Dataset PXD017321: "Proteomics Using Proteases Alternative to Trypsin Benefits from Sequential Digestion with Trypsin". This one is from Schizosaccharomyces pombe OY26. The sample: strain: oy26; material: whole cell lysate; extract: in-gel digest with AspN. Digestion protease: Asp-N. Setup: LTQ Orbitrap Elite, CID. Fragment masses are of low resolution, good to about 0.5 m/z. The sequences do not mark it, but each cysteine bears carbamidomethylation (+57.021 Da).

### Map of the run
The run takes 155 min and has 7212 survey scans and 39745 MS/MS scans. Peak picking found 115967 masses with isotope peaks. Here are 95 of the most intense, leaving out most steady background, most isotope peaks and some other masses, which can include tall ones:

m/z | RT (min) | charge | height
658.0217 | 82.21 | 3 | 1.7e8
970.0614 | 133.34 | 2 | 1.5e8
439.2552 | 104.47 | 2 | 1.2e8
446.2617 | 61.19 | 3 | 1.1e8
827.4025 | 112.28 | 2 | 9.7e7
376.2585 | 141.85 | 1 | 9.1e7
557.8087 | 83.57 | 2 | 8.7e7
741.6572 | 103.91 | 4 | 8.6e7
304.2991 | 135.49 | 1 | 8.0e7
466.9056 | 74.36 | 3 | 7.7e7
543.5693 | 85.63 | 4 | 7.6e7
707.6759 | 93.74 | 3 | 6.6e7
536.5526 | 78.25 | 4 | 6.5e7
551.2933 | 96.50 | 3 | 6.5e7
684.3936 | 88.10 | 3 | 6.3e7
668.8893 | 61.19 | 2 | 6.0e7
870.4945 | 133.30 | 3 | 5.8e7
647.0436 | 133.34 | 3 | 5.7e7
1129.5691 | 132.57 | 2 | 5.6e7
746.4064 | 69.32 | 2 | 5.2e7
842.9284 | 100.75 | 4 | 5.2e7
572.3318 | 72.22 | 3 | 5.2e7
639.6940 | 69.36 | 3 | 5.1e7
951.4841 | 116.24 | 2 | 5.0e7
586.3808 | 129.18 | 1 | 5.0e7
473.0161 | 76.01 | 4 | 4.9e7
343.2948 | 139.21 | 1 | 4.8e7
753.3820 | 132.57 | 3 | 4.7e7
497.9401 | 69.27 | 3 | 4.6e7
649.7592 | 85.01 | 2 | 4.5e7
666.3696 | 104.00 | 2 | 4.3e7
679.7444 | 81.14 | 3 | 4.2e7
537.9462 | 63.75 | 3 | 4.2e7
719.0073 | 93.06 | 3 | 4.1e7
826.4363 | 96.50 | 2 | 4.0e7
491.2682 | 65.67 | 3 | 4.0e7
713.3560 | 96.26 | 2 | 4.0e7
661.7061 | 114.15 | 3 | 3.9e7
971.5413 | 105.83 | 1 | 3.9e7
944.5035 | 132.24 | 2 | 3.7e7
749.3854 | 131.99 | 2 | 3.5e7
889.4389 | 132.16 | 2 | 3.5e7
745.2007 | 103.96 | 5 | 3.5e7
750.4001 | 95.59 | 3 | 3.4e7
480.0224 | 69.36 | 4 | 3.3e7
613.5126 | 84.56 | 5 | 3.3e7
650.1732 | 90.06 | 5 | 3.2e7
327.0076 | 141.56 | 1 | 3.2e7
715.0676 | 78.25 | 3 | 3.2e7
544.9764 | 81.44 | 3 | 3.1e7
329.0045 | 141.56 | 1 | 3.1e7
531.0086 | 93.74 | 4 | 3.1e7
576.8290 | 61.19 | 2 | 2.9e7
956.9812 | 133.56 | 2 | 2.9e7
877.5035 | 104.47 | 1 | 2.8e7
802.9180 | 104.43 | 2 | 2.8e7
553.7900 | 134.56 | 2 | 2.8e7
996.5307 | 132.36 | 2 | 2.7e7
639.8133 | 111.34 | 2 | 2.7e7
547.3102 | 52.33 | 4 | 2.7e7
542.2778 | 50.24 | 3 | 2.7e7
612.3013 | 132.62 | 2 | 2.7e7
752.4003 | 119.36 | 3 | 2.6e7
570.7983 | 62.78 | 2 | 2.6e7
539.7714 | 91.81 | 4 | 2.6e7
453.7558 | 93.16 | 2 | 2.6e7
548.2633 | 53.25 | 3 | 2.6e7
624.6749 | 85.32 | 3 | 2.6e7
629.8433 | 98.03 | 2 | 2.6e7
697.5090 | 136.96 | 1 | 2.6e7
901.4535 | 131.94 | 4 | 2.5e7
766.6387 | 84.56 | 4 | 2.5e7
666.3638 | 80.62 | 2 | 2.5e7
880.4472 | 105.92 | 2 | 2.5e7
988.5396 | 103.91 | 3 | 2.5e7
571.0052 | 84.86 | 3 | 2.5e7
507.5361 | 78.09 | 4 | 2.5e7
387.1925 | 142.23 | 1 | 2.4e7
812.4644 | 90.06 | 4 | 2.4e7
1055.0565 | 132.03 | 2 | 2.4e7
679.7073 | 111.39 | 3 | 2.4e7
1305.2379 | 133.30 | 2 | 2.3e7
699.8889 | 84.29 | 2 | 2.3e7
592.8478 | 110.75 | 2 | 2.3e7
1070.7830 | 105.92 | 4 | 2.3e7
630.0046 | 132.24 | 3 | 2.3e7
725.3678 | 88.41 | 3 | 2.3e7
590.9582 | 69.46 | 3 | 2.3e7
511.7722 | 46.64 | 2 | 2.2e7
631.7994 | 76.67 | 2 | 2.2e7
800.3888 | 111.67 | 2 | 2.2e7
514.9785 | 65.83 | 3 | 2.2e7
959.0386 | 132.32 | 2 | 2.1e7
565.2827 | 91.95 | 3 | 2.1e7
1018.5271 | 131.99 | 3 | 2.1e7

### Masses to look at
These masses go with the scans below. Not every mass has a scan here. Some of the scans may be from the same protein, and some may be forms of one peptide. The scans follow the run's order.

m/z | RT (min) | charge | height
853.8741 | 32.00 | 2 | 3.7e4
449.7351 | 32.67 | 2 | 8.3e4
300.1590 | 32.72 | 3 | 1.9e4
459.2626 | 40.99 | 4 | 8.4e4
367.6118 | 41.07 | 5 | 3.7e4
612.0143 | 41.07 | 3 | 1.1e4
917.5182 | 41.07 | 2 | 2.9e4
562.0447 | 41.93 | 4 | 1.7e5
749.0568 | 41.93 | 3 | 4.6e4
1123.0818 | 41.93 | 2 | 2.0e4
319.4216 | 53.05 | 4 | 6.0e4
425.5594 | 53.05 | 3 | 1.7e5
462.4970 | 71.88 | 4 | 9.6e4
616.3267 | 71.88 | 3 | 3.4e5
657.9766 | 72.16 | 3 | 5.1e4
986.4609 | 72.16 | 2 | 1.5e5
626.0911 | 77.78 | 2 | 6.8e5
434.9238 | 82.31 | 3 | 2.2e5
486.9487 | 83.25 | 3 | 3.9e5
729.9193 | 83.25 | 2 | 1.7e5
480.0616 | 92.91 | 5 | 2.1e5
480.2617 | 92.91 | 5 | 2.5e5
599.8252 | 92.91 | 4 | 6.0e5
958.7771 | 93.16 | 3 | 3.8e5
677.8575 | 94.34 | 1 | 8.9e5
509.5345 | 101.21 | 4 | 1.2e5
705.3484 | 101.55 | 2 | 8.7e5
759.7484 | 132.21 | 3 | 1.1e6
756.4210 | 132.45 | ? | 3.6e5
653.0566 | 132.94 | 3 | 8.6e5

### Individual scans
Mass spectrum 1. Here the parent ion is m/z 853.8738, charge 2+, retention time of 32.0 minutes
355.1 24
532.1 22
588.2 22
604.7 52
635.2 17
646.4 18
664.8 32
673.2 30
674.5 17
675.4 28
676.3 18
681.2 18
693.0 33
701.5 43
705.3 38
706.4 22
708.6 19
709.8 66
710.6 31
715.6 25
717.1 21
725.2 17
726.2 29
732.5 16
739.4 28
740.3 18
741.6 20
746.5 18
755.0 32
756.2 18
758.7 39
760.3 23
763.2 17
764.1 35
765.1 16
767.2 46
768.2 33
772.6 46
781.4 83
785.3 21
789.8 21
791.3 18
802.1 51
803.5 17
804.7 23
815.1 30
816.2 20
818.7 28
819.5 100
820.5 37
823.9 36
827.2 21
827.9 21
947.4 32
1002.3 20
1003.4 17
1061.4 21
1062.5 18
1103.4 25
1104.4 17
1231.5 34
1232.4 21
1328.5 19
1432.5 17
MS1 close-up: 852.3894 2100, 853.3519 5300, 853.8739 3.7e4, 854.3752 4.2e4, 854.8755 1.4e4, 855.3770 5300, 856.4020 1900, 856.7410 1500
Best match: (+42.01)-MDNENNKNTKNSQQ [confident, 99%]
Protein: Glycylpeptide N-tetradecanoyltransferase (nmt1, O43010)
Fragment ions:
  819.5 y7
  709.8 y12^2+
  767.2 y13^2+
  705.3 y6
  820.5 y7 iso1
  1231.5 b10
  947.4 y8
  673.2 b11^2+
  1103.4 b9
  760.3 b6
  532.1 b4
  706.4 y6 iso1
  588.2 y10^2+
  1232.4 b10 iso1
  1061.4 y9
  1002.3 b8
  1328.5 b11-NH3
  1062.5 y9 iso1
  1432.5 b12
  1104.4 b9 iso1

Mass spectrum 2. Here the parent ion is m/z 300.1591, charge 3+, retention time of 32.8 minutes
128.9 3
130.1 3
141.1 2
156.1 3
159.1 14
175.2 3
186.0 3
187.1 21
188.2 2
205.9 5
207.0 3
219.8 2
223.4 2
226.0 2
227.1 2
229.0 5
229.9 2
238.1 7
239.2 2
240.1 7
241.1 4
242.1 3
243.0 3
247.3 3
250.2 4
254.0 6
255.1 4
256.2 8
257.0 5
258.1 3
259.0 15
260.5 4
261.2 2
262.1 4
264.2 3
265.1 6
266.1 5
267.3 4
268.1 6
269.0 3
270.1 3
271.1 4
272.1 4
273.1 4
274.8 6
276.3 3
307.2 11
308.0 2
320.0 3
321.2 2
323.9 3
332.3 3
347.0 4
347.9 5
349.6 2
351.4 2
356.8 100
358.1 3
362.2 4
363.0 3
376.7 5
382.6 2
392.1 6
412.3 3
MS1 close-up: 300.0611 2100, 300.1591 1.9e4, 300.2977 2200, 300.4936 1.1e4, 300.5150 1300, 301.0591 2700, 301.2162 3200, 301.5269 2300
Best match: DAVEHSIK [confident, 99%]
Protein: Eukaryotic translation initiation factor 5B (SPAC56F8.03, Q10251)
Fragment ions:
  356.8 y6^2+
  187.1 b2
  159.1 a2
  307.2 y5^2+

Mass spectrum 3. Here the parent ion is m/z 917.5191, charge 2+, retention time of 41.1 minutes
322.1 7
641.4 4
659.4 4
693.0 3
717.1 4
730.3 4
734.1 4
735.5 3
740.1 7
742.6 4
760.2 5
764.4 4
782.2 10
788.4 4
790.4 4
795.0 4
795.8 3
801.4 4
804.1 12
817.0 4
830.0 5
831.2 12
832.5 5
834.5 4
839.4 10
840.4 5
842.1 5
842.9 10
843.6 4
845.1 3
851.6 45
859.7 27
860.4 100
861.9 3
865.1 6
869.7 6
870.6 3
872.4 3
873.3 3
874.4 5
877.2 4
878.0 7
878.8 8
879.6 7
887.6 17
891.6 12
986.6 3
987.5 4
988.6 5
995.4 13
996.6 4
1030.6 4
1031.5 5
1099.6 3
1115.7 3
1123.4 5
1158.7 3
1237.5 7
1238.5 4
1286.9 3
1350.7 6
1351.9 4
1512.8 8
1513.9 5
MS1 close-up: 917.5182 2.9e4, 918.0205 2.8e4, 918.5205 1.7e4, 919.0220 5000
Best match: DSLSKQKKAIQREFR [confident, 99%]
Protein: Eukaryotic translation initiation factor 5B (SPAC56F8.03, Q10251)
Fragment ions:
  860.4 y14^2+
  887.6 a8
  1512.8 b13
  322.1 y2
  1513.9 b13 iso1
  1030.6 y8-NH3
  641.4 b6-H2O
  659.4 b6
  1158.7 y9-NH3
  986.6 b9
  1099.6 b10
  735.5 y5

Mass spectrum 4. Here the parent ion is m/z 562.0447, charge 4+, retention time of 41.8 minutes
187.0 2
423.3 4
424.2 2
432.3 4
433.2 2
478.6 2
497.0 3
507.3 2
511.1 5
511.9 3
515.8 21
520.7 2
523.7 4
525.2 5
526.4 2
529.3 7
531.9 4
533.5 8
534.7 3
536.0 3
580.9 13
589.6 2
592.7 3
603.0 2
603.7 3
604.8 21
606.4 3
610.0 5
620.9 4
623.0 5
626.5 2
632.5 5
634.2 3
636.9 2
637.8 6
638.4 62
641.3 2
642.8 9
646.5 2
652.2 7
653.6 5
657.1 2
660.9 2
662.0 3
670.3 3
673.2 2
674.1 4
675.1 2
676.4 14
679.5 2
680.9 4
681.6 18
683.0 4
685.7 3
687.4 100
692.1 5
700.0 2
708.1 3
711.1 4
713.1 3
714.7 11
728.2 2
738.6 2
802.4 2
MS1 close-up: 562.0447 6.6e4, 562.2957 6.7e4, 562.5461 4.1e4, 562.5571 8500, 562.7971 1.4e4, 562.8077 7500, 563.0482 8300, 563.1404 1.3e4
Best match: DAFTAHQKKILEQKREESS [confident, 99%]
Protein: Eukaryotic translation initiation factor 5B (SPAC56F8.03, Q10251)
Fragment ions:
  687.4 y17^3+
  638.4 y16^3+
  604.8 y15^3+
  580.9 y14^3+
  187.0 b2

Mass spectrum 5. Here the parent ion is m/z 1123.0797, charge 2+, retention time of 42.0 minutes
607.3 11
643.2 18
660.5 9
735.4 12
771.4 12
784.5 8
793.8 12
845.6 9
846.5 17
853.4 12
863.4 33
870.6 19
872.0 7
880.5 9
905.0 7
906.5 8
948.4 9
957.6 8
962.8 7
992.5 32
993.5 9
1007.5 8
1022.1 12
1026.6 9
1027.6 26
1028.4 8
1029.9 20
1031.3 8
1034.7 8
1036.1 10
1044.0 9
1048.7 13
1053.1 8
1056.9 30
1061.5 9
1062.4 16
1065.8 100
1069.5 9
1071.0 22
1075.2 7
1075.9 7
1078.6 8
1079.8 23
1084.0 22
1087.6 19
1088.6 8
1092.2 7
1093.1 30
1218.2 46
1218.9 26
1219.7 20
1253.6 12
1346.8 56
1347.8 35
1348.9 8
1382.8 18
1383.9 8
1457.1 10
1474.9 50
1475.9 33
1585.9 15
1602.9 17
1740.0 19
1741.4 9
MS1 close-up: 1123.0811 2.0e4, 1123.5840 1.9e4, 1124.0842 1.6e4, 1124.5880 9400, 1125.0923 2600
Best match: DAFTAHQKKILEQKREESS [confident, 99%]
Protein: Eukaryotic translation initiation factor 5B (SPAC56F8.03, Q10251)
Fragment ions:
  1065.8 y18^2+
  1346.8 y11
  1474.9 y12
  1347.8 y11 iso1
  1475.9 y12 iso1
  863.4 y7
  992.5 y8
  1027.6 b9
  1740.0 y14
  870.6 y14^2+
  1087.6 y9-H2O
  1382.8 b12
  643.2 b6
  1602.9 y13
  846.5 y7-NH3
  1585.9 y13-NH3
  771.4 b7
  735.4 y6
  1253.6 b11
  607.3 y5
  993.5 y8 iso1
  1383.9 b12 iso1
  1028.4 b9 iso1
  962.8 b16^2+

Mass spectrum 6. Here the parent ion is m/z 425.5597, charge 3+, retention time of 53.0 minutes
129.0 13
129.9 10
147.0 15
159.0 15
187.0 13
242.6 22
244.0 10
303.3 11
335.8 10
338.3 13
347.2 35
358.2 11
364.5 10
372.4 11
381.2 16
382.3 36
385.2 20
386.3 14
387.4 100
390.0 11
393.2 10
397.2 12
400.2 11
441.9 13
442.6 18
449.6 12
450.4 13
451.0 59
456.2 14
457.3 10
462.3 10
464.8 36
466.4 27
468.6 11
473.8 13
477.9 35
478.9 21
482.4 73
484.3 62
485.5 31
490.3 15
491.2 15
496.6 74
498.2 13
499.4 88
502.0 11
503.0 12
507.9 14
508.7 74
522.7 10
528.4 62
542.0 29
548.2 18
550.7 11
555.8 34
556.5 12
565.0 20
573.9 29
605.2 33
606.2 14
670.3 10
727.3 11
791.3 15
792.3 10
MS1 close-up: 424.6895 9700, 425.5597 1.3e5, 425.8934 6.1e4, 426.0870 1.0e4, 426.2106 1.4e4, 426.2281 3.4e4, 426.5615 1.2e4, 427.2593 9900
Best match: DRLYGWHSIK [confident, 99%]
Protein: Eukaryotic translation initiation factor 5B (SPAC56F8.03, Q10251)
Fragment ions:
  387.4 y9^3+ or b6-H2O^2+
  499.4 b8-H2O^2+
  508.7 b8^2+
  484.3 y4
  464.8 b7^2+
  347.2 y3
  555.8 b9-H2O^2+
  605.2 b5
  565.0 b9^2+
  385.2 b3
  548.2 b4
  147.0 y1
  159.0 Imm-W
  606.2 b5 iso1
  727.3 y6
  303.3 b5^2+
  335.8 y5^2+
  670.3 y5

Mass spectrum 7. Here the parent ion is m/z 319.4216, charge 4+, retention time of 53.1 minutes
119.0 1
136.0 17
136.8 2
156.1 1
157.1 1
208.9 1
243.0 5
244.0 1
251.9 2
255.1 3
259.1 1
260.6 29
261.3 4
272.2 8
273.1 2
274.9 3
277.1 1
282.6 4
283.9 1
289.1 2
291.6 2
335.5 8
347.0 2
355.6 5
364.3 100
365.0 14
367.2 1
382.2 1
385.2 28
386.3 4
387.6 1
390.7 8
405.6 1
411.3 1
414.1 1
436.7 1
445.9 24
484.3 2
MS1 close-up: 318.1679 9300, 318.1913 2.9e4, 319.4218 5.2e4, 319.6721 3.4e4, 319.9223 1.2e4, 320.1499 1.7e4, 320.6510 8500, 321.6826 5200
Best match: DRLYGWHSIK [confident, 99%]
Protein: Eukaryotic translation initiation factor 5B (SPAC56F8.03, Q10251)
Fragment ions:
  364.3 y6^2+
  385.2 b3
  445.9 y7^2+
  136.0 Imm-Y
  272.2 b2
  386.3 b3 iso1
  255.1 b2-NH3
  274.9 b4^2+

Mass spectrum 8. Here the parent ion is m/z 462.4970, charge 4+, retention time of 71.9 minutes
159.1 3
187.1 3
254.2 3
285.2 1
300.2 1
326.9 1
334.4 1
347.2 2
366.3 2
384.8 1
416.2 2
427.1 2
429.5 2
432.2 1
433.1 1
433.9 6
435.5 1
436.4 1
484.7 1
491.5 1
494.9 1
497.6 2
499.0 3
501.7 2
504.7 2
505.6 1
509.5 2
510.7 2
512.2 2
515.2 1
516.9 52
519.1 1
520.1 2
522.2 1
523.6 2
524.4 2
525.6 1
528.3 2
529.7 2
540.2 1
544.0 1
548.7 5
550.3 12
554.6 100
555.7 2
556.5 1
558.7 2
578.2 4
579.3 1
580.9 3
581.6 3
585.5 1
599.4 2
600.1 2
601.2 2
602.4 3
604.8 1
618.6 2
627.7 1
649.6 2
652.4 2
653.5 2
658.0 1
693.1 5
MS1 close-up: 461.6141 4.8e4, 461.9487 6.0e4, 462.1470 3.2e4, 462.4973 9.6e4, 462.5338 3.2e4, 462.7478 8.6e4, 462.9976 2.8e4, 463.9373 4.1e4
Best match: DALYSHITRQSIDSLK [fairly confident, 95%]
Protein: Eukaryotic translation initiation factor 5B (SPAC56F8.03, Q10251)
Fragment ions:
  554.6 y14^3+
  516.9 y13^3+
  550.3 b5
  187.1 b2
  159.1 a2
  580.9 y10^2+

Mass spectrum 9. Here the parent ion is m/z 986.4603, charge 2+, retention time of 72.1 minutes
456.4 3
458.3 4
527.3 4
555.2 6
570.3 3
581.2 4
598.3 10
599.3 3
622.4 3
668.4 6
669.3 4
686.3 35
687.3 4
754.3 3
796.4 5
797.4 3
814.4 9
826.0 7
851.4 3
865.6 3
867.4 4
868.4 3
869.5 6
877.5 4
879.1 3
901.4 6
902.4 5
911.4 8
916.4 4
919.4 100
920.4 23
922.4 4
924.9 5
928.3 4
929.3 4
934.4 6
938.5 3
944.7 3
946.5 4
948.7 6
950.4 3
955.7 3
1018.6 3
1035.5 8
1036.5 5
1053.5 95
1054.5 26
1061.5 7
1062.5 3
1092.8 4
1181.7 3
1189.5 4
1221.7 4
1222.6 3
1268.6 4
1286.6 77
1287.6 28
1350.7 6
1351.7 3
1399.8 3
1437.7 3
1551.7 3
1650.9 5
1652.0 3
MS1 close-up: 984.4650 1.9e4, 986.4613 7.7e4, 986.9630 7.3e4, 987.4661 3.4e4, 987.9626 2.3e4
Best match: DKVDDIPQAAPAESNVSES [confident, 99%]
Protein: Eukaryotic translation initiation factor 5B (SPAC56F8.03, Q10251)
Fragment ions:
  919.4 y9
  1053.5 b10
  1286.6 y13
  686.3 b6
  1287.6 y13 iso1
  1054.5 b10 iso1
  920.4 y9 iso1
  1035.5 b10-H2O
  911.4 b8
  1061.5 y11
  668.4 b6-H2O
  901.4 y9-H2O
  1350.7 b13
  555.2 b5-H2O
  1650.9 b16
  687.3 b6 iso1
  1268.6 y13-H2O
  1221.7 b12
  458.3 b4
  1189.5 y12
  1399.8 y14
  1652.0 b16 iso1
  1551.7 b15
  622.4 y6
  1437.7 b14
  1222.6 b12 iso1
  1351.7 b13 iso1
  1062.5 y11 iso1

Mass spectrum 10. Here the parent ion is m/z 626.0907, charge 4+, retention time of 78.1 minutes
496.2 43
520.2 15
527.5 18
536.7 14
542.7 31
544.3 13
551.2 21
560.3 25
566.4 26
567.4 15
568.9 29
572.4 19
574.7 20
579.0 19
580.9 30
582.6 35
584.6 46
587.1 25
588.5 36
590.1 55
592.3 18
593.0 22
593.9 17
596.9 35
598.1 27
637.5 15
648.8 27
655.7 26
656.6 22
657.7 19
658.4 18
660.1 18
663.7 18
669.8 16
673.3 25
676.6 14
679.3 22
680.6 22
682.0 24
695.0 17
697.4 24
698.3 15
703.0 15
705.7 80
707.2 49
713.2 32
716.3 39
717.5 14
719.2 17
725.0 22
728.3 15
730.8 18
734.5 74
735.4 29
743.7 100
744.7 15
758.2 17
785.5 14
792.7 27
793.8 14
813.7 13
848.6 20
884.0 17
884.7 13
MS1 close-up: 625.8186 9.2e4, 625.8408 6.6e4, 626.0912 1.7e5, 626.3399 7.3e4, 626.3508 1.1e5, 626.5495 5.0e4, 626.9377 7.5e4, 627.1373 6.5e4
Best match: DRLALRSLIEKEEAAAPPKTYE as its M+1 isotope [confident, 99%]
Protein: Glycylpeptide N-tetradecanoyltransferase (nmt1, O43010)
Fragment ions:
  734.5 y6
  584.6 b10^2+
  713.2 b12^2+
  735.4 y6 iso1
  848.6 b15^2+
  884.0 b16^2+
  637.5 y5

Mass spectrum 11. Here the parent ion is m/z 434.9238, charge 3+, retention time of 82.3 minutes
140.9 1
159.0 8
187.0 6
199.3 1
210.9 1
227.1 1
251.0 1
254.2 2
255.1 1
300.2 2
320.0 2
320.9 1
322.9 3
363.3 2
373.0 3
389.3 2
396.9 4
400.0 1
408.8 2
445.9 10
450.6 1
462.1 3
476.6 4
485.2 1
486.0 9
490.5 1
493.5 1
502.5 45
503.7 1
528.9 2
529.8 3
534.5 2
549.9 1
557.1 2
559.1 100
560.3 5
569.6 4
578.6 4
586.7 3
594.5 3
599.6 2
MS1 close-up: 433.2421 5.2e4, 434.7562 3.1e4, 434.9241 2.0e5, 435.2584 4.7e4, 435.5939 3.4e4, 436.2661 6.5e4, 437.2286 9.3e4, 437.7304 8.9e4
Best match: DALILAKKFHF [confident, 99%]
Protein: Glycylpeptide N-tetradecanoyltransferase (nmt1, O43010)
Fragment ions:
  559.1 y9^2+
  502.5 y8^2+
  445.9 y7^2+
  159.0 a2
  187.0 b2
  569.6 b10^2+
  594.5 y10^2+
  389.3 y6^2+
  300.2 b3

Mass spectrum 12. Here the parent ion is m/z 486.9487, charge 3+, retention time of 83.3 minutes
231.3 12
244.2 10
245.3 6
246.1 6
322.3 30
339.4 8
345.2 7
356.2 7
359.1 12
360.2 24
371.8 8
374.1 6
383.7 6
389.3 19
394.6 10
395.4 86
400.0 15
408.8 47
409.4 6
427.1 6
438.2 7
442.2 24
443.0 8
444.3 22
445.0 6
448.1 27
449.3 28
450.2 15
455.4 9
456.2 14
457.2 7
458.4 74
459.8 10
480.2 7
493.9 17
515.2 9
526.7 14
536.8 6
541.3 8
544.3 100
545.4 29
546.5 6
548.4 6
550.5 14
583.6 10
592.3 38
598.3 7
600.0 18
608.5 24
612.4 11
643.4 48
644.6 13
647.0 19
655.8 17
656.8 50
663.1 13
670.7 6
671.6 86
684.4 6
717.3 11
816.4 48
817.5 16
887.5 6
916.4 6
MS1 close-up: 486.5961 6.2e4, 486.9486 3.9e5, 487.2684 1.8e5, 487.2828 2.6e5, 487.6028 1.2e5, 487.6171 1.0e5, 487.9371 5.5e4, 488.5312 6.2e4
Best match: DQKTPFVVALNKV [confident, 99%]
Protein: Eukaryotic translation initiation factor 5B (SPAC56F8.03, Q10251)
Fragment ions:
  544.3 y5
  671.6 b12^2+
  458.4 b8^2+
  643.4 y6
  816.4 b7
  408.8 b7^2+
  322.3 y6^2+
  545.4 y5 iso1
  448.1 b12^3+
  608.5 y11^2+
  360.2 y3
  493.9 b9^2+ or y9^2+
  817.5 b7 iso1
  550.5 b10^2+
  456.2 b4-NH3 or y4-NH3
  644.6 y6 iso1
  359.1 b6^2+
  717.3 b6
  244.2 b2
  455.4 y4-H2O or b4-H2O
  541.3 b10-H2O^2+
  371.8 y7^2+
  246.1 y2

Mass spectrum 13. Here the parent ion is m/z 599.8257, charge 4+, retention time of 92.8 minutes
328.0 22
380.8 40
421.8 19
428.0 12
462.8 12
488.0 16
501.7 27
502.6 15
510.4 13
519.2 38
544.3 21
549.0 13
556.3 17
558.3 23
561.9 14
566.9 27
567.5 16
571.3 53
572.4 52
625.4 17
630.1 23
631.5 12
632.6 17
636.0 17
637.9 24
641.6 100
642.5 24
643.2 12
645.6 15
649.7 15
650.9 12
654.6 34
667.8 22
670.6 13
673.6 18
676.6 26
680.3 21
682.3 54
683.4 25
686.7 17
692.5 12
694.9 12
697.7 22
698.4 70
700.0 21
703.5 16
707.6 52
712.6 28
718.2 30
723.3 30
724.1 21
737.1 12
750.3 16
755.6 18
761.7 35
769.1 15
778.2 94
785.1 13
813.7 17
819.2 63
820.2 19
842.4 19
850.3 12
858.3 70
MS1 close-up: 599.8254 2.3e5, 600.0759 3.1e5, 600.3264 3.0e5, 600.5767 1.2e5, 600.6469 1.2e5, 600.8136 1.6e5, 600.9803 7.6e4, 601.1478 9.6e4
Best match: DLRSPICCILGHVDTGKTKLL [confident, 99%]
Protein: Eukaryotic translation initiation factor 5B (SPAC56F8.03, Q10251)
Fragment ions:
  641.6 y12^2+
  778.2 y14^2+
  858.3 y15^2+
  698.4 y13^2+
  819.2 b14^2+
  682.3 b6
  380.8 y7^2+
  519.2 y14^3+
  761.7 b13^2+
  718.2 b19^3+
  683.4 b6 iso1
  842.4 b7
  556.3 y10^2+

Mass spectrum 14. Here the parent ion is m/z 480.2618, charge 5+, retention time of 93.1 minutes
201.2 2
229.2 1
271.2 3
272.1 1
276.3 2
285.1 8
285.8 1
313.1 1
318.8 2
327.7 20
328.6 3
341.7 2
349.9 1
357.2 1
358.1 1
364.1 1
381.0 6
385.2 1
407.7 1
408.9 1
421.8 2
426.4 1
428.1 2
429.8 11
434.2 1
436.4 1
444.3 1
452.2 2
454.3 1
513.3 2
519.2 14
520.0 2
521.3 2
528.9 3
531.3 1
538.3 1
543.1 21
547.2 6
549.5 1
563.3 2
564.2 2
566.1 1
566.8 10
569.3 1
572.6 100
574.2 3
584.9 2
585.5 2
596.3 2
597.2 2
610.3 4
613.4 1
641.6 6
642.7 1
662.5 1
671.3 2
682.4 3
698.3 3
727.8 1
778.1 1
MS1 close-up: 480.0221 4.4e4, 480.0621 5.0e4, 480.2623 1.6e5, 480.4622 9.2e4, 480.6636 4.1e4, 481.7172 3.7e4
Best match: DLRSPICCILGHVDTGKTKLL as its M+1 isotope [confident, 99%]
Protein: Eukaryotic translation initiation factor 5B (SPAC56F8.03, Q10251)
Fragment ions:
  572.6 y15^3+
  519.2 y14^3+
  566.8 y15-NH3^3+ or y15-H2O^3+
  285.1 b5^2+
  381.0 y7^2+
  682.4 b6
  201.2 a2
  584.9 y11^2+
  421.8 b7^2+
  428.1 y12^3+

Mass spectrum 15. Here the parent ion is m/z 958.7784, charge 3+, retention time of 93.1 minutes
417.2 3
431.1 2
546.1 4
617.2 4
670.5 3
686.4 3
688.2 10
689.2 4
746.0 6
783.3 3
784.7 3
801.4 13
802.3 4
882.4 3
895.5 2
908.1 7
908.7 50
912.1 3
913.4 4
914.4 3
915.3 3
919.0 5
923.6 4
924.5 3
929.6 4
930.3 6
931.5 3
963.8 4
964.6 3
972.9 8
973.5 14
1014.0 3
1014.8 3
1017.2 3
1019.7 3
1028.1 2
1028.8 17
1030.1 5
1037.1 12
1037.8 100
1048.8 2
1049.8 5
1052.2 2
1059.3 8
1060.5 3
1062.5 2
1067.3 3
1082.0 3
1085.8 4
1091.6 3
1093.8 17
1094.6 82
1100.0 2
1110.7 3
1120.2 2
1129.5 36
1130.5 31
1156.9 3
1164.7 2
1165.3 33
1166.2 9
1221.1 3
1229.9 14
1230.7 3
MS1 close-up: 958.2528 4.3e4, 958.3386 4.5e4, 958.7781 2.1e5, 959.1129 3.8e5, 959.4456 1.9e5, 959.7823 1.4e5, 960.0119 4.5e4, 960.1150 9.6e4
Best match: DDWEAALEEPEVAENNEVVTEKKET [fairly confident, 90%]
Protein: Eukaryotic translation initiation factor 5B (SPAC56F8.03, Q10251)
Fragment ions:
  1037.8 y18^2+
  908.7 y16^2+
  1129.5 y20^2+
  1165.3 y21^2+
  1093.8 y19^2+
  1028.8 y18-H2O^2+ or y18-NH3^2+
  1229.9 y22^2+
  801.4 b7
  688.2 b6
  1059.3 b9
  972.9 y17^2+
  930.3 b8
  746.0 y13^2+
  546.1 b4
  689.2 b6 iso1
  617.2 b5
  802.3 b7 iso1
  783.3 b7-H2O
  417.2 b3
  1062.5 y9

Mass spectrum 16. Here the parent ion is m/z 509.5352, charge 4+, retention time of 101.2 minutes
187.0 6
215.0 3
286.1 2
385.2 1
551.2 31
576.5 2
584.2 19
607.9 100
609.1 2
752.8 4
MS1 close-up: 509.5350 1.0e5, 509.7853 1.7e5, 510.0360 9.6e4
Best match: DVAVFPCVLKTVAAFNKR [tentative, 60%]
Protein: Eukaryotic translation initiation factor 5B (SPAC56F8.03, Q10251), if the peptide is right
Fragment ions:
  607.9 y16^3+
  551.2 y14^3+
  584.2 y15^3+
  187.0 a2
  752.8 y13^2+
  215.0 b2
  286.1 b3
  385.2 b4

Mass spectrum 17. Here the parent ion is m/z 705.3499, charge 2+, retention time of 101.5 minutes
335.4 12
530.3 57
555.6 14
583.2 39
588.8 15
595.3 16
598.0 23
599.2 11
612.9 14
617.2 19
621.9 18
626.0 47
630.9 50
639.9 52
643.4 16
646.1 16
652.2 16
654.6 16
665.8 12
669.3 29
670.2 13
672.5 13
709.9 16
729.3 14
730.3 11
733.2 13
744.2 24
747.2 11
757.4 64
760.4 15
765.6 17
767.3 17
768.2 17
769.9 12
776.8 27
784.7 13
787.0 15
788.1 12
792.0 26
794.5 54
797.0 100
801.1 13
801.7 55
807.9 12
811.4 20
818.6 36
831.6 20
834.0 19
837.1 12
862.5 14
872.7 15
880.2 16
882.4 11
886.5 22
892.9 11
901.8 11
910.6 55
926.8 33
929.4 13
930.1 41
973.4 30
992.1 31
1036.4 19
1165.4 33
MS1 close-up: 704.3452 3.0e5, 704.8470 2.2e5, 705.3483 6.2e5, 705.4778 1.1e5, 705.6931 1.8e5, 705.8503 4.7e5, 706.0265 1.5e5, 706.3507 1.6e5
Best match: DSSFSEGGIRELL [confident, 99%]
Protein: Glycylpeptide N-tetradecanoyltransferase (nmt1, O43010)
Fragment ions:
  757.4 y7
  530.3 y4
  639.9 b12^2+
  583.2 b11^2+
  1165.4 b11
  973.4 y9
  886.5 y8
  1036.4 b10
  767.3 b8
  880.2 b9
  643.4 y5

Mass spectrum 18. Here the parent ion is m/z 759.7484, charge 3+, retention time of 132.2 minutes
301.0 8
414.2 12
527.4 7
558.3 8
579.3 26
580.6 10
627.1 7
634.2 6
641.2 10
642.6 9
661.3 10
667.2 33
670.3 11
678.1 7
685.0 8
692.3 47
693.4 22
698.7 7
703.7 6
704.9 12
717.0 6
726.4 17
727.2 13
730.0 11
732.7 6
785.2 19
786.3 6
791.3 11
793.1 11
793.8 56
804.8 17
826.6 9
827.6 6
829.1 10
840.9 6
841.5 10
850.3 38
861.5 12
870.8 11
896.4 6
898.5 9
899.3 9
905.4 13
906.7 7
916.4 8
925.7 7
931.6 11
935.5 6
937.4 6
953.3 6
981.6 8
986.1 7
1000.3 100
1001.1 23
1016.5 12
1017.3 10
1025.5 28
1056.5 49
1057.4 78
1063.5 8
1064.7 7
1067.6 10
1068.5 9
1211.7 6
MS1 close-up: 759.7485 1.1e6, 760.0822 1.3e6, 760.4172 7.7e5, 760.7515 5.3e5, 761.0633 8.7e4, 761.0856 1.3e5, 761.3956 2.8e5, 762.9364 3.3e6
Best match: DLAEQLGVKIFSANVIYHLF [confident, 99%]
Protein: Eukaryotic translation initiation factor 5B (SPAC56F8.03, Q10251)
Fragment ions:
  1000.3 b18^2+
  793.8 b15^2+
  1056.5 b19^2+
  692.3 y5
  850.3 b16^2+
  667.2 b18^3+
  1025.5 y18^2+
  579.3 y4
  693.4 y5 iso1
  804.8 y14^2+
  726.4 y12^2+
  905.4 y7
  704.9 b19^3+
  791.3 y6
  931.6 b17^2+
  670.3 b6
  1067.6 b10
  1063.5 y9
  840.9 b16-H2O^2+
  937.4 b9-NH3

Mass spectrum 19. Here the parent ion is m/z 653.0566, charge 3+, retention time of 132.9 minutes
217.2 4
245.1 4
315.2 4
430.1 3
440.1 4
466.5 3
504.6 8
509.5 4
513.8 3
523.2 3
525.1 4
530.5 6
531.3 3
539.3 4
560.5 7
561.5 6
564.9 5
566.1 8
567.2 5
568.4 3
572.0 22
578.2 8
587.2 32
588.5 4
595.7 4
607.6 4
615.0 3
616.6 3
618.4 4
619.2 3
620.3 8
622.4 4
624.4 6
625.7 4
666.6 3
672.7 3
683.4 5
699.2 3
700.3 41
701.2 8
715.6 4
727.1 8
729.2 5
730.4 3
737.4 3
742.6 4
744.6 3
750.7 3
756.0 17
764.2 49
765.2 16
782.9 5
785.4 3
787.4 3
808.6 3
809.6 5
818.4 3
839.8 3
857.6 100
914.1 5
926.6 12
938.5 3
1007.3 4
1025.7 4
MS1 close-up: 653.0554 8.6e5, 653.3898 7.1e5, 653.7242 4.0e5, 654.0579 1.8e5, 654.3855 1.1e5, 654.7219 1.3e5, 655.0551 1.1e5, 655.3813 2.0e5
Best match: DEWQLIIQLKKLFGII [confident, 99%]
Protein: Eukaryotic translation initiation factor 5B (SPAC56F8.03, Q10251)
Fragment ions:
  764.2 y13^2+
  700.3 y12^2+
  587.2 y10^2+
  572.0 y14^3+ or b14^3+
  578.2 y10-H2O^2+ or y10-NH3^2+
  504.6 b8-H2O^2+
  530.5 y9^2+
  785.4 b6

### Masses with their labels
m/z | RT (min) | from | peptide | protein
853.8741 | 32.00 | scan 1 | (+42.01)-MDNENNKNTKNSQQ | nmt1
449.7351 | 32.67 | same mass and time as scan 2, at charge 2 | DAVEHSIK | SPAC56F8.03
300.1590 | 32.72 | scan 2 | DAVEHSIK | SPAC56F8.03
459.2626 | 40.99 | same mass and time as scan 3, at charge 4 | DSLSKQKKAIQREFR | SPAC56F8.03
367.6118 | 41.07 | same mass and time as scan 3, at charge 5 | DSLSKQKKAIQREFR | SPAC56F8.03
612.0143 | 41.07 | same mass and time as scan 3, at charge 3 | DSLSKQKKAIQREFR | SPAC56F8.03
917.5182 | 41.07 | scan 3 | DSLSKQKKAIQREFR | SPAC56F8.03
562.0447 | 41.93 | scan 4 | DAFTAHQKKILEQKREESS | SPAC56F8.03
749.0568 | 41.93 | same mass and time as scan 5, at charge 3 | DAFTAHQKKILEQKREESS | SPAC56F8.03
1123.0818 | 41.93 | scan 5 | DAFTAHQKKILEQKREESS | SPAC56F8.03
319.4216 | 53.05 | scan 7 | DRLYGWHSIK | SPAC56F8.03
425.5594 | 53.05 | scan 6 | DRLYGWHSIK | SPAC56F8.03
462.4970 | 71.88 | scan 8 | DALYSHITRQSIDSLK | SPAC56F8.03
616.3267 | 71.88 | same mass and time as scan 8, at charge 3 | DALYSHITRQSIDSLK | SPAC56F8.03
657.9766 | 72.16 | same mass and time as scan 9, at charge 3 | DKVDDIPQAAPAESNVSES | SPAC56F8.03
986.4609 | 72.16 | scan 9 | DKVDDIPQAAPAESNVSES | SPAC56F8.03
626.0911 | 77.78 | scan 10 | DRLALRSLIEKEEAAAPPKTYE as its M+1 isotope | nmt1
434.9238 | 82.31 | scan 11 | DALILAKKFHF | nmt1
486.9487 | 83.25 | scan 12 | DQKTPFVVALNKV | SPAC56F8.03
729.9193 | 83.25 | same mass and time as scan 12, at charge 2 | DQKTPFVVALNKV | SPAC56F8.03
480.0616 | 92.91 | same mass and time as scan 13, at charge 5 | DLRSPICCILGHVDTGKTKLL | SPAC56F8.03
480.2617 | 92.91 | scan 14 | DLRSPICCILGHVDTGKTKLL as its M+1 isotope | SPAC56F8.03
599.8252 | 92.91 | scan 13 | DLRSPICCILGHVDTGKTKLL | SPAC56F8.03
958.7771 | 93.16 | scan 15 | DDWEAALEEPEVAENNEVVTEKKET | SPAC56F8.03
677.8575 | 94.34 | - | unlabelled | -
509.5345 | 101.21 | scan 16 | DVAVFPCVLKTVAAFNKR (uncertain) | SPAC56F8.03, if the peptide is right
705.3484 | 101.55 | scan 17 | DSSFSEGGIRELL | nmt1
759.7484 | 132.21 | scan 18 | DLAEQLGVKIFSANVIYHLF | SPAC56F8.03
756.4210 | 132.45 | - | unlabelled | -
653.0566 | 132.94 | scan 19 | DEWQLIIQLKKLFGII | SPAC56F8.03

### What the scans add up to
- Scans 1, 10, 11 and 17: 4 peptides of Glycylpeptide N-tetradecanoyltransferase (nmt1, O43010). These scans cover residues 1-49 and 394-404 of its 466 residues.
- Scans 2, 3, 4, 5, 6, 7, 8, 9, 12, 13, 14, 15, 18 and 19: 11 peptides of Eukaryotic translation initiation factor 5B (SPAC56F8.03, Q10251). These scans cover residues 418-442, 447-454, 462-501, 599-621, 627-641, 900-938, 1038-1053 and 1064-1079 of its 1079 residues. Scan 16 may belong here too.